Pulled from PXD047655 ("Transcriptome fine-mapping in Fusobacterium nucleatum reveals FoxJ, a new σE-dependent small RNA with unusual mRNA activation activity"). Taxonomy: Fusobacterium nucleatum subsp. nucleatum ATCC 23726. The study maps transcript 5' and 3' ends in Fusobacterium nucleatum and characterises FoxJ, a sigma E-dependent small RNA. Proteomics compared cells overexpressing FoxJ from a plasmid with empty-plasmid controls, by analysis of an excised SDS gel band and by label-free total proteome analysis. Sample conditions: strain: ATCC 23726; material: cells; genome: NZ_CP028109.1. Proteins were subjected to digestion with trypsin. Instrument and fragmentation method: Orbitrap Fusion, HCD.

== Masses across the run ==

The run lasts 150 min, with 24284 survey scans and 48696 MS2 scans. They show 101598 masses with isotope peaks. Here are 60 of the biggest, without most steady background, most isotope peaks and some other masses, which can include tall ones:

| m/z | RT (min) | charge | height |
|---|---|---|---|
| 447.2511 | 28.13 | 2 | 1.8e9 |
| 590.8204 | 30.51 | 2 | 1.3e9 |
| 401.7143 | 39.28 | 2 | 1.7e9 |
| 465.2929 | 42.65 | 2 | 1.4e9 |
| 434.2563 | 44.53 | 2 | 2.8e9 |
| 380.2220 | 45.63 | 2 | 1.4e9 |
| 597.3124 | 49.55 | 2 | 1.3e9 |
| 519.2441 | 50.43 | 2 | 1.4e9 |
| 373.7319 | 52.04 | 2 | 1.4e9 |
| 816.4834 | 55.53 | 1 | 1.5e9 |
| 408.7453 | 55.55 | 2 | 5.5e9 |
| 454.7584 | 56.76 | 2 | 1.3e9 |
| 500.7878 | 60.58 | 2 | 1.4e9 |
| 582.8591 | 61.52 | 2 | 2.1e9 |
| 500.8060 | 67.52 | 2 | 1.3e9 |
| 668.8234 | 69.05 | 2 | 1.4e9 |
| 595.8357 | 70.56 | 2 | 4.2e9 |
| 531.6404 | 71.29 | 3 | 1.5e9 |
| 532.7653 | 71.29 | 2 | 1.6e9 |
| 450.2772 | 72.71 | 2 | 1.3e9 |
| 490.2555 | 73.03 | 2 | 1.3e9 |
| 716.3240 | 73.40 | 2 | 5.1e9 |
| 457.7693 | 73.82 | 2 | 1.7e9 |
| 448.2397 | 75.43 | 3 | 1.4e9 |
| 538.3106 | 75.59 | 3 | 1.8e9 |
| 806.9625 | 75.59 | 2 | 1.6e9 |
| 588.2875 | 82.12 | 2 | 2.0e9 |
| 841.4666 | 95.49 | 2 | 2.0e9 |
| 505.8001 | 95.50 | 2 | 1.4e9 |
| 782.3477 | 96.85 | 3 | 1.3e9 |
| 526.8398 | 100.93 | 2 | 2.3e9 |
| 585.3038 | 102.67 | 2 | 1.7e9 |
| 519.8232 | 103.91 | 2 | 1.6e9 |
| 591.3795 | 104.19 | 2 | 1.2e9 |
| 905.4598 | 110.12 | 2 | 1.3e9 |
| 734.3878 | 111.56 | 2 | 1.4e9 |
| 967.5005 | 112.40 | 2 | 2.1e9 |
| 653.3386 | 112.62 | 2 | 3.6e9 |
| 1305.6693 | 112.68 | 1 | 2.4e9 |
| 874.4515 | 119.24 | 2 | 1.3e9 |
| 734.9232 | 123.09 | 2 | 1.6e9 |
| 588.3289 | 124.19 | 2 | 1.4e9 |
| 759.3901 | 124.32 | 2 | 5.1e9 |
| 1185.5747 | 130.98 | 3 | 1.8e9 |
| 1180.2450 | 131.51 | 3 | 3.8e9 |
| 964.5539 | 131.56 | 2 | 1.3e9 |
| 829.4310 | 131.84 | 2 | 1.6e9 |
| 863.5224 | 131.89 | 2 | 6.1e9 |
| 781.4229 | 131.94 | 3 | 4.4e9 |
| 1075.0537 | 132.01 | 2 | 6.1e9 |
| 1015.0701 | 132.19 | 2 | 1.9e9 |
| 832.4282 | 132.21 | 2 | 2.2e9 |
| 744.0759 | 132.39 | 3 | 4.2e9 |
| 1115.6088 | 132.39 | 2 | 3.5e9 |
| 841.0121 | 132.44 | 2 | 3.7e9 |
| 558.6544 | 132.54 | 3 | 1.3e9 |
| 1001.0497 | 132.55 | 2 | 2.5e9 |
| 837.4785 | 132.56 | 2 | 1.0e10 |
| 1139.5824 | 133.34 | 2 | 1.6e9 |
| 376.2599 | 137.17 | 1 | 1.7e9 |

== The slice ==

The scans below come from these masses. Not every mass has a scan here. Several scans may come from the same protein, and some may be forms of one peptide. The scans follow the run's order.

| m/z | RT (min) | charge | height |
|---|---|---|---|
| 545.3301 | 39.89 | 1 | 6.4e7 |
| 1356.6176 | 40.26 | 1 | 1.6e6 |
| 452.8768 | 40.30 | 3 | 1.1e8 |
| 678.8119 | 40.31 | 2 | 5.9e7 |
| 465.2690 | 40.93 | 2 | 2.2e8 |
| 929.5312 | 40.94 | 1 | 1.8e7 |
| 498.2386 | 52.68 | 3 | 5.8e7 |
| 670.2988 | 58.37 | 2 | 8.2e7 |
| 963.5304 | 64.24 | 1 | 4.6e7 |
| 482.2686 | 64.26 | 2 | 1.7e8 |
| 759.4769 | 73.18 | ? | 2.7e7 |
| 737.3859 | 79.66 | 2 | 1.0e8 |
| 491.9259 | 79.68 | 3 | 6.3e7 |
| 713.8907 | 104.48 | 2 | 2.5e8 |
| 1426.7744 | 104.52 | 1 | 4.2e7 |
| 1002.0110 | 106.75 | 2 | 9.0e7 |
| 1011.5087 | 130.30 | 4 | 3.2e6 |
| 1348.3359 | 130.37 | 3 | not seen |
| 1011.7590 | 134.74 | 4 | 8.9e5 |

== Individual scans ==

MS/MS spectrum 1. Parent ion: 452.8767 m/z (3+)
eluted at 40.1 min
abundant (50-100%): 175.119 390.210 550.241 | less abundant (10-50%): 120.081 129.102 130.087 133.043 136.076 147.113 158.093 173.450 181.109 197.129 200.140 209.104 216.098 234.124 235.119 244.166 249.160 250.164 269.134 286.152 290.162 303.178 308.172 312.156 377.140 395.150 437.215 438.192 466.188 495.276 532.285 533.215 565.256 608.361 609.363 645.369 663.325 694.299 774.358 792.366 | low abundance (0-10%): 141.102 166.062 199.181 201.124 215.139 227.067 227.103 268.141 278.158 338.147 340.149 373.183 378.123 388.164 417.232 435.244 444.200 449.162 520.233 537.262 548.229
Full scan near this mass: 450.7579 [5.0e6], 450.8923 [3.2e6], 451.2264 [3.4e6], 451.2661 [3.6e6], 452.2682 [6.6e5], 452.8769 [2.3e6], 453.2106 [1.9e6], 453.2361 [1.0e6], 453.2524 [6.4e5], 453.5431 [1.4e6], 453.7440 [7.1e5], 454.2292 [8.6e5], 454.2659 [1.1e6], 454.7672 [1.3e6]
Annotated peaks:
175.12 → y1 +R
303.18 → y2 +Q
390.21 → y3 +S
550.24 → y4 +C[Carbamidomethyl]
663.33 → y5 +L
792.37 → y6 +E
395.15 → b3 +C[Carbamidomethyl]PH
466.19 → b4 +A
565.26 → b5 +V
694.30 → b6 +E
158.09 → y1-NH3
286.15 → y2-NH3
373.18 → y3-NH3
533.22 → y4-NH3
774.36 → y6-H2O
437.22 → y7-H2O 2+
377.14 → b3-H2O
133.04 → a1
438.19 → a4
537.26 → a5
181.11 → internal HA-CO
209.10 → internal HA
216.10 → internal SQ
235.12 → internal PH
308.17 → internal HAV
Top hit: C[Carbamidomethyl]PHAVELC[Carbamidomethyl]SQR, 99%

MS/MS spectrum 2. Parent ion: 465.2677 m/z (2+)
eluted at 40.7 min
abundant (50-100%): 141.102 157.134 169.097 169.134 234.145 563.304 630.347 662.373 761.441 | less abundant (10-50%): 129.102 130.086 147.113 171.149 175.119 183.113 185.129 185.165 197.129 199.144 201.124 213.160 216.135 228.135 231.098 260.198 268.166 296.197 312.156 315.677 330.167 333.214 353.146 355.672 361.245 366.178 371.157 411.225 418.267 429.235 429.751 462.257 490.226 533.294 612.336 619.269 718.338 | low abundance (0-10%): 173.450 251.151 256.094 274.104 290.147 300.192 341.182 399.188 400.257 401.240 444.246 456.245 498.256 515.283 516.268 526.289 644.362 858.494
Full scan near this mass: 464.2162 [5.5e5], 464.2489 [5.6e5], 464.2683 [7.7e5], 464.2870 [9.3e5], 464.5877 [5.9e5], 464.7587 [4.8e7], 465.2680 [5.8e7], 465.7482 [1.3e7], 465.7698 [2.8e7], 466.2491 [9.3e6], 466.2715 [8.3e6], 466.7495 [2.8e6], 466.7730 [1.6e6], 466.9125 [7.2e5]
Annotated peaks:
147.11 → y1 +K
234.15 → y2 +S
333.21 → y3 +V
462.26 → y4 +E
563.30 → y5 +T
662.37 → y6 +V
761.44 → y7 +V
858.49 → y8 +P
429.75 → y8 2+
169.10 → b2 +AP
268.17 → b3 +V
129.10 → y1-H2O
130.09 → y1-NH3
216.14 → y2-H2O
444.25 → y4-H2O
644.36 → y6-H2O
141.10 → a2
296.20 → internal PVV
300.19 → internal VVT
312.16 → internal VTE-H2O
330.17 → internal VTE
429.24 → internal VVTE
526.29 → internal PVVTE
Top hit: APVVTEVSK, 99%

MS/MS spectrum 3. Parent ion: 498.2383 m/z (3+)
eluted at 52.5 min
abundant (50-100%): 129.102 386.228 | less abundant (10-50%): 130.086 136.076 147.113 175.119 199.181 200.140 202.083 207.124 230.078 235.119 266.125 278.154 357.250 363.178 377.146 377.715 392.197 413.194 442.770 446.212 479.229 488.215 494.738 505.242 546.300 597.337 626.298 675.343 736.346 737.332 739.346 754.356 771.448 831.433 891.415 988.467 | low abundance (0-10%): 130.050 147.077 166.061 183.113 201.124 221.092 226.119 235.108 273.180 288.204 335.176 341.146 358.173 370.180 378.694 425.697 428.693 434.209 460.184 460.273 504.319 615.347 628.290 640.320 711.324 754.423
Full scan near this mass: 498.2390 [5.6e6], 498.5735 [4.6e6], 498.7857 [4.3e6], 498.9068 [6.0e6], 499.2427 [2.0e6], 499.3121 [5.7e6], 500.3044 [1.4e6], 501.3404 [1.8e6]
Annotated peaks:
147.11 → y1 +K
278.15 → y2 +M
335.18 → y3 +G
392.20 → y4 +G
479.23 → y5 +S
626.30 → y6 +F
754.36 → y7 +Q
891.42 → y8 +H
446.21 → y8 2+
988.47 → y9 +P
494.74 → y9 2+
358.17 → b3 +KND
505.24 → b4 +F
739.35 → b6 +PH
370.18 → b6 2+
434.21 → b7 2+ +Q
129.10 → y1-H2O
130.09 → y1-NH3
736.35 → y7-H2O
737.33 → y7-NH3
226.12 → b2-NH3
341.15 → b3-NH3
488.22 → b4-NH3
425.70 → b7-NH3 2+
202.08 → internal SGG
363.18 → internal PHQ
377.15 → internal NDF
413.19 → internal HQF
Top hit: KNDFPHQFSGGMK, 99%

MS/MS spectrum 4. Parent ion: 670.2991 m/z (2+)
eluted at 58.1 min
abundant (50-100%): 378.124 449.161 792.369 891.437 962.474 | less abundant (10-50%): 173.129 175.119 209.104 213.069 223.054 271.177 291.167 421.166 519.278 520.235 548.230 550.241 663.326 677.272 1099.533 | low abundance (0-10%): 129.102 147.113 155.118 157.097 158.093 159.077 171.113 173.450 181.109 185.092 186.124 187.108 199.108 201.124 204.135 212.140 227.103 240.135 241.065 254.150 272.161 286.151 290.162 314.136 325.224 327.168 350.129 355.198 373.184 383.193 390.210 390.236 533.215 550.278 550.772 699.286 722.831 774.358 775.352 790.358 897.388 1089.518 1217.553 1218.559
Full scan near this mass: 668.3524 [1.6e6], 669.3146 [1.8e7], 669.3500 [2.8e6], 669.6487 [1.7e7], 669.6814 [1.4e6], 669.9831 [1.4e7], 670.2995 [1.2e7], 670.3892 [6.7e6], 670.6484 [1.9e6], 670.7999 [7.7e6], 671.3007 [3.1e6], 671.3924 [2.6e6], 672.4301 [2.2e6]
Relative to scan 1, this peptide measures about 17.02 Da lighter. Recurring here: scan 1's y1, y3, y4, y5 and y6. Shifted by that mass: scan 1's b3 to 378.12, b4 to 449.16, b5 to 548.23, b6 to 677.27.
Annotated peaks:
175.12 → y1 +R
390.21 → y3 +SQ
550.24 → y4 +C[Carbamidomethyl]
663.33 → y5 +L
792.37 → y6 +E
891.44 → y7 +V
962.47 → y8 +A
1099.53 → y9 +H
241.07 → b2 +C[Pyro-carbamidomethyl]P
378.12 → b3 +H
449.16 → b4 +A
548.23 → b5 +V
677.27 → b6 +E
790.36 → b7 +L
158.09 → y1-NH3
286.15 → y2-NH3
373.18 → y3-NH3
533.22 → y4-NH3
774.36 → y6-H2O
223.05 → b2-H2O
213.07 → a2
350.13 → a3
421.17 → a4
520.24 → a5
171.11 → internal AV
181.11 → internal HA-CO
209.10 → internal HA
Top hit: C[Pyro-carbamidomethyl]PHAVELC[Carbamidomethyl]SQR, 75%

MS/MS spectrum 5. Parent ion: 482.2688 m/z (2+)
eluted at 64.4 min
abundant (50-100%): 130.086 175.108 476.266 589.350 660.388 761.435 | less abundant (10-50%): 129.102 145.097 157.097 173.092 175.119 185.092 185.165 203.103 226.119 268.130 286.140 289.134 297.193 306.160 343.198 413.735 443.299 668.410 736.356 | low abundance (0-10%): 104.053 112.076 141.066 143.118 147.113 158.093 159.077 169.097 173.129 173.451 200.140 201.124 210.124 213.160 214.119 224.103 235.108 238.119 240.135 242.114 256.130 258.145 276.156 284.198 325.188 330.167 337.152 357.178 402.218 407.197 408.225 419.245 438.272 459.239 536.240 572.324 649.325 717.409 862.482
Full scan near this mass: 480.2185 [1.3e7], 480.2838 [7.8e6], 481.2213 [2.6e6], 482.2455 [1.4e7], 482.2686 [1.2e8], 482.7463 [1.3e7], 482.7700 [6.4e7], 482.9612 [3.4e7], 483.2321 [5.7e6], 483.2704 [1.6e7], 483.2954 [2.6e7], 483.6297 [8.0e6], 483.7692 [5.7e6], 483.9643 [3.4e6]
Annotated peaks:
175.12 → y1 +R
306.16 → y2 +M
419.25 → y3 +I
476.27 → y4 +G
589.35 → y5 +L
660.39 → y6 +A
761.44 → y7 +T
862.48 → y8 +T
203.10 → b2 +TT
158.09 → y1-NH3
289.13 → y2-NH3
402.22 → y3-NH3
459.24 → y4-NH3
572.32 → y5-NH3
185.09 → b2-H2O
286.14 → b3-H2O
357.18 → b4-H2O
175.11 → a2
276.16 → a3
145.10 → internal TA-CO
173.09 → internal TA
284.20 → internal LGI
343.20 → internal TALG
104.05 → Imm-M
Top hit: TTTALGIMR, 99%
Likely interfering peptide: GGLSLEMEK/2 at m/z 482.24, with y1 147.11, y3 407.20, y4 536.24, y5 649.33, y6 736.36

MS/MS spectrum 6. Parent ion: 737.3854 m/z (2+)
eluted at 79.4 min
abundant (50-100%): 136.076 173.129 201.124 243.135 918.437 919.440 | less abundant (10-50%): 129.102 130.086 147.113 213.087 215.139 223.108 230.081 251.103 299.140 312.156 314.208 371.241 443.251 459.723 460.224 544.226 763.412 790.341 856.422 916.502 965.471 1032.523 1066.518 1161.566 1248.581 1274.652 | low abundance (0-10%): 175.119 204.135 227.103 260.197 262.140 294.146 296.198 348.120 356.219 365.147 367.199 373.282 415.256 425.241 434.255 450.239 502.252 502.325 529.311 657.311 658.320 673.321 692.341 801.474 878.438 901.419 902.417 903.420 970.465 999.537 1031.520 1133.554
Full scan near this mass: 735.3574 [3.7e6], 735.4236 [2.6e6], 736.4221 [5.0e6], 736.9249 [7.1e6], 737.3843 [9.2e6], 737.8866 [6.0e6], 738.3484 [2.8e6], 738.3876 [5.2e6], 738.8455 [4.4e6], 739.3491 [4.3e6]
Annotated peaks:
147.11 → y1 +K
434.26 → y3 +MR
692.34 → y5 +EE
918.44 → y7 +PE
459.72 → y7 2+
1031.52 → y8 +I
201.12 → b2 +SI
314.21 → b3 +L
443.25 → b4 +E
129.10 → y1-H2O
130.09 → y1-NH3
901.42 → y7-NH3
296.20 → b3-H2O
425.24 → b4-H2O
173.13 → a2
415.26 → a4
356.22 → internal ILE
460.22 → y7 2+ M+1
Top hit: SILEIPEEEMRK, 99%

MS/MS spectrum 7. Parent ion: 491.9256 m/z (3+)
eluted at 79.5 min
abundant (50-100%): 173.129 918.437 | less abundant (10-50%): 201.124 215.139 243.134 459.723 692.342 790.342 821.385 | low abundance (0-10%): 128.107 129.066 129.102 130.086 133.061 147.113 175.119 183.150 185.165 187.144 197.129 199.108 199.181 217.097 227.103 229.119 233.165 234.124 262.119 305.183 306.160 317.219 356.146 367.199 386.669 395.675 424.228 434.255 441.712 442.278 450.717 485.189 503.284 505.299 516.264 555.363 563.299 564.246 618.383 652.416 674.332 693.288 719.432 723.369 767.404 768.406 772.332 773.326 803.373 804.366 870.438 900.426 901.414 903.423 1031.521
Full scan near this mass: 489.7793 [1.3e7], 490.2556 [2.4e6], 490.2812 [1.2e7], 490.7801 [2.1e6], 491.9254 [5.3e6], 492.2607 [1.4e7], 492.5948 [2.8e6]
Same neutral mass as scan 6, in a different charge state and at about the same time. Shared peaks include that scan's b2, y1, y3, y5, y7, y7 2+ and y8.
Annotated peaks:
147.11 → y1 +K
434.26 → y3 +MR
563.30 → y4 +E
692.34 → y5 +E
821.39 → y6 +E
918.44 → y7 +P
459.72 → y7 2+
1031.52 → y8 +I
516.26 → y8 2+
201.12 → b2 +SI
129.10 → y1-H2O
130.09 → y1-NH3
674.33 → y5-H2O
803.37 → y6-H2O
900.43 → y7-H2O
901.41 → y7-NH3
450.72 → y7-H2O 2+
173.13 → a2
199.11 → internal PE-CO
215.14 → internal LE-CO
227.10 → internal PE
243.13 → internal LE
356.15 → internal PEE
485.19 → internal PEEE
772.33 → internal PEEEMR
Top hit: SILEIPEEEMRK, 99%

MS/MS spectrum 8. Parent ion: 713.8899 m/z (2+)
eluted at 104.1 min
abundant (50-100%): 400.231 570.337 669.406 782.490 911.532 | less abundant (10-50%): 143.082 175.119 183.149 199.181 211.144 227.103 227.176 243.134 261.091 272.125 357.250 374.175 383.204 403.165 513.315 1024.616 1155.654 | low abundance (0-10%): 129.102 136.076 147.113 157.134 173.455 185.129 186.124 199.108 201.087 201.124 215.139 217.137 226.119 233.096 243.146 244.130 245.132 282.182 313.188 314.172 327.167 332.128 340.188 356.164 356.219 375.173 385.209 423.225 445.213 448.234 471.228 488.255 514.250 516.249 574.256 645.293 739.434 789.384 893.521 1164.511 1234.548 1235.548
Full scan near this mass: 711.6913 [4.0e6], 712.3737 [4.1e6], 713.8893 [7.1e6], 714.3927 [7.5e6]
Annotated peaks:
175.12 → y1 +R
400.23 → y4 +PGA
513.32 → y5 +I
570.34 → y6 +G
669.41 → y7 +V
782.49 → y8 +L
911.53 → y9 +E
1024.62 → y10 +L
1155.65 → y11 +M
143.08 → b2 +AA
272.13 → b3 +E
403.17 → b4 +M
516.25 → b5 +L
645.29 → b6 +E
383.20 → y4-NH3
893.52 → y9-H2O
244.13 → a3
375.17 → a4
488.26 → a5
183.15 → internal IP-CO
201.09 → internal AE
211.14 → internal IP
215.14 → internal LE-CO
217.14 → internal ML-CO
226.12 → internal PGA
233.10 → internal EM-CO
243.13 → internal LE
245.13 → internal ML
261.09 → internal EM
332.13 → internal AEM
356.16 → internal EML-H2O
356.22 → internal LEL
374.18 → internal EML
445.21 → internal AEML
Top hit: AAEMLELVGIPGAR, 99%

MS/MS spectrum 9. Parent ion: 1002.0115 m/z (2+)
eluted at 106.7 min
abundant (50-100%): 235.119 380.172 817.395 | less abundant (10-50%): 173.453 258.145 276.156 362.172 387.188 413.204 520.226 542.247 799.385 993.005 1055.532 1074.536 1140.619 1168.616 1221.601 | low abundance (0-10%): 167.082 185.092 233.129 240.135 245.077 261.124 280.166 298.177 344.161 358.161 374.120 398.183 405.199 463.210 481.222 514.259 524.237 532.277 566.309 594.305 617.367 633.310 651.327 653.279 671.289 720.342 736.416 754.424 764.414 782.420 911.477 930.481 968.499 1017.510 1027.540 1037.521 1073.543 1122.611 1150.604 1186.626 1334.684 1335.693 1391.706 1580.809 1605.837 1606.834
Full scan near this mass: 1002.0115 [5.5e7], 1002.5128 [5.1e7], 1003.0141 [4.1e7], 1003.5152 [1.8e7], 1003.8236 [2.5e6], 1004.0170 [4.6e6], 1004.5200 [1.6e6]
Annotated peaks:
276.16 → y2 +EK
405.20 → y3 +E
520.23 → y4 +D
633.31 → y5 +L
720.34 → y6 +S
817.40 → y7 +P
930.48 → y8 +I
1017.51 → y9 +S
1074.54 → y10 +G
1221.60 → y11 +F
1334.68 → y12 +L
1391.71 → y13 +G
1605.84 → y15 +TL
235.12 → b2 +HP
398.18 → b3 +Y
782.42 → b7
1073.54 → b10 +FGS
1186.63 → b11 +I
258.15 → y2-H2O
387.19 → y3-H2O
799.39 → y7-H2O
380.17 → b3-H2O
481.22 → b4-H2O
594.31 → b5-H2O
651.33 → b6-H2O
764.41 → b7-H2O
911.48 → b8-H2O
968.50 → b9-H2O
1055.53 → b10-H2O
1168.62 → b11-H2O
1580.81 → b15-H2O
754.42 → a7
993.01 → prec-H2O 2+
167.08 → internal PS-H2O
185.09 → internal PS
233.13 → internal PY-CO
245.08 → internal DE
261.12 → internal PY
280.17 → internal SIP-H2O
298.18 → internal SIP
344.16 → internal PYT-H2O
358.16 → internal LDE
362.17 → internal PYT
374.12 → internal DEE
413.20 → internal PSLD
532.28 → internal PYTLG
542.25 → internal PSLDE
671.29 → internal PSLDEE
1335.69 → y12 M+1
1606.83 → y15 M+1
Top hit: HPYTLGLFGSIPSLDEEK, 99%

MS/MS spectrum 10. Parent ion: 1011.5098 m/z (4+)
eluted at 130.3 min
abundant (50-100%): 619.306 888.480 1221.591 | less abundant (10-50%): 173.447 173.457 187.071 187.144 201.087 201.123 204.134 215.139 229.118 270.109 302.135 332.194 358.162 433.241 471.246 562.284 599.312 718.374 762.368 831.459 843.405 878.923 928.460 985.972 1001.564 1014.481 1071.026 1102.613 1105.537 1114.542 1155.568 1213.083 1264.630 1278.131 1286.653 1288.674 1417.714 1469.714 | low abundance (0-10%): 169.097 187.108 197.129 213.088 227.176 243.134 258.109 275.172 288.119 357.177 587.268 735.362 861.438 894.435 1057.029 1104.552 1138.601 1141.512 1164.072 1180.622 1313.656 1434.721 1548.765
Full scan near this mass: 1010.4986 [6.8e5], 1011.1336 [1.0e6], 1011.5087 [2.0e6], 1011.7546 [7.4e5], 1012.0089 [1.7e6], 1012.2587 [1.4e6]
Annotated peaks:
204.13 → y2 +GK
275.17 → y3 +A
332.19 → y4 +G
433.24 → y5 +T
562.28 → y6 +E
619.31 → y7 +G
718.37 → y8 +V
831.46 → y9 +L
888.48 → y10 +G
1001.56 → y11 +L
1102.61 → y12 +T
1288.67 → y14 +GE
1417.71 → y15 +E
229.12 → b2 +DL
358.16 → b3 +E
471.25 → b4 +I
762.37 → b6 +QY
861.44 → b7 +V
1104.55 → b9 +KD
843.41 → b14 2+
878.92 → b15 2+ +A
928.46 → b16 2+ +V
985.97 → b17 2+ +N[Deamidated]
1014.48 → b18 2+ +G
1071.03 → b19 2+ +I
1114.54 → b20 2+ +S
1164.07 → b21 2+ +V
1221.59 → b22 2+ +D
1278.13 → b23 2+ +I
1313.66 → b24 2+ +A
187.11 → y2-NH3
1105.54 → b20-H2O 2+
1155.57 → b21-NH3 2+
1213.08 → b22-NH3 2+
201.12 → a2
187.07 → internal EG
187.14 → internal TL-CO
197.13 → internal TL-H2O
201.09 → internal AE
215.14 → internal TL
243.13 → internal LE
258.11 → internal AEG
270.11 → internal GET-H2O
288.12 → internal GET
302.14 → internal SVD
Top hit: DLEIQYVKDDETVHAVN[Deamidated]GISVDIAEGETLGLVGETGAGK, 98%

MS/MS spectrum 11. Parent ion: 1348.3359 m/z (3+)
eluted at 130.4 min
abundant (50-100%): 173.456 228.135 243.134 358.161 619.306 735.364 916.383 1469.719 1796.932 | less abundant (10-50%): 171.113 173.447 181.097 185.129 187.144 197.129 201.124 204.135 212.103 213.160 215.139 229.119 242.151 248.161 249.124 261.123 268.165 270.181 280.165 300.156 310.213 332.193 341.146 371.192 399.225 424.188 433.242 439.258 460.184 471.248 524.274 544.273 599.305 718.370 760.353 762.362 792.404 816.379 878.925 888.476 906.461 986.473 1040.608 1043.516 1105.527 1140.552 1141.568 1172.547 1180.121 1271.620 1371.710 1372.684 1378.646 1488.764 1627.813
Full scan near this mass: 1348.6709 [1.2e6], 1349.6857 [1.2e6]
The same neutral mass as scan 10, in a different charge state and at about the same time. Shared peaks include scan 10's b6, b15 2+, y2, y4, y5, y7, y8 and y10.
Annotated peaks:
204.14 → y2 +GK
332.19 → y4 +GA
433.24 → y5 +T
619.31 → y7 +GE
718.37 → y8 +V
888.48 → y10 +GL
1488.76 → y16
229.12 → b2 +DL
358.16 → b3 +E
471.25 → b4 +I
599.31 → b5 +Q
762.36 → b6 +Y
878.93 → b15 2+
544.27 → y6-H2O
1105.53 → b20-H2O 2+
201.12 → a2
270.18 → internal GLV
300.16 → internal DIA
371.19 → internal EIQ
399.23 → internal VDIA
Top hit: DLEIQYVKDDETVHAVN[Deamidated]GISVDIAEGETLGLVGETGAGK, 85% or DLEIQYVKDDETVHAVNGISVDIAEGETLGLVGETGAGK picked at isotope +1, 5%

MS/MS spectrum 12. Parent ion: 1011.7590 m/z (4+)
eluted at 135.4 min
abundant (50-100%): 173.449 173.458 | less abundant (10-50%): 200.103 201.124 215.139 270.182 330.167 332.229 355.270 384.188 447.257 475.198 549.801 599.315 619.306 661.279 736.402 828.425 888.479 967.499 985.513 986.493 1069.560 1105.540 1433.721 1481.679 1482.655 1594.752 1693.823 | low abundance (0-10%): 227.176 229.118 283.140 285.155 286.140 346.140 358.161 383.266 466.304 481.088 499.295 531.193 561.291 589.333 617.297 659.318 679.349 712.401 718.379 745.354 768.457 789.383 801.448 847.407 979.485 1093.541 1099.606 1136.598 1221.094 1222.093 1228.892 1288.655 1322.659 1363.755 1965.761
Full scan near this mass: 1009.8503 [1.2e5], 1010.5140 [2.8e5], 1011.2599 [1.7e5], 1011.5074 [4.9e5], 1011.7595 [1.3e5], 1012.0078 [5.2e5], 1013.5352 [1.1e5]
Annotated peaks:
619.31 → y7
718.38 → y8 +V
888.48 → y10 +GL
229.12 → b2 +DL
358.16 → b3 +E
1221.09 → b22 2+
1105.54 → b20-NH3 2+
201.12 → a2
330.17 → a3
Top hit: DLEIQYVKDDETVHAVNGISVDIAEGETLGLVGETGAGK picked at isotope +2, 40% or DLEIQYVKDDETVHAVN[Deamidated]GISVDIAEGETLGLVGETGAGK picked at isotope +1, 15%

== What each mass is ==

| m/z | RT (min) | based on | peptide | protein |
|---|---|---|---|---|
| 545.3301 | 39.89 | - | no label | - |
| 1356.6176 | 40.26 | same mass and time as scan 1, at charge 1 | C[Carbamidomethyl]PHAVELC[Carbamidomethyl]SQR | oppD2 |
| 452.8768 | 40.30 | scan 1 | C[Carbamidomethyl]PHAVELC[Carbamidomethyl]SQR | oppD2 |
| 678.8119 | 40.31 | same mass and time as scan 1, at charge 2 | C[Carbamidomethyl]PHAVELC[Carbamidomethyl]SQR | oppD2 |
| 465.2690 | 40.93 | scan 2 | APVVTEVSK | oppD2 |
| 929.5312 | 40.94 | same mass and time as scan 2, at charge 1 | APVVTEVSK | oppD2 |
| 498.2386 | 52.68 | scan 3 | KNDFPHQFSGGMK | oppD2 |
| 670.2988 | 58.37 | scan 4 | C[Pyro-carbamidomethyl]PHAVELC[Carbamidomethyl]SQR (uncertain) | oppD2, if the peptide is right |
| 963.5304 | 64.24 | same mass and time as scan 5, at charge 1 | TTTALGIMR | oppD2 |
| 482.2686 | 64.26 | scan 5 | TTTALGIMR | oppD2 |
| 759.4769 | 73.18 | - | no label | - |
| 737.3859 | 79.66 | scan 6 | SILEIPEEEMRK | oppD2 |
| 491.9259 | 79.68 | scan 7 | SILEIPEEEMRK | oppD2 |
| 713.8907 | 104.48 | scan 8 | AAEMLELVGIPGAR | oppD2 |
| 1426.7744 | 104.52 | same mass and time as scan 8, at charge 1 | AAEMLELVGIPGAR | oppD2 |
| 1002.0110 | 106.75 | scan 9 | HPYTLGLFGSIPSLDEEK | oppD2 |
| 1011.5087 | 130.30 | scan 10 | DLEIQYVKDDETVHAVN[Deamidated]GISVDIAEGETLGLVGETGAGK | oppD2 |
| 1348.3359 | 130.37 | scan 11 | DLEIQYVKDDETVHAVN[Deamidated]GISVDIAEGETLGLVGETGAGK | oppD2 |
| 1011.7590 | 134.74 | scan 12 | DLEIQYVKDDETVHAVNGISVDIAEGETLGLVGETGAGK picked at isotope +2 (only a guess) | oppD2, if the peptide is right |

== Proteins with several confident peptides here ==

- Scans 1, 2, 3, 5, 6, 7, 8, 9, 10 and 11: 8 peptides of ABC transporter, ATP-binding protein (oppD2, D5RBV0). These scans cover residues 11-58, 78-89, 135-161, 249-266 and 292-311 of its 335 residues. Scans 4 and 12 may belong here too.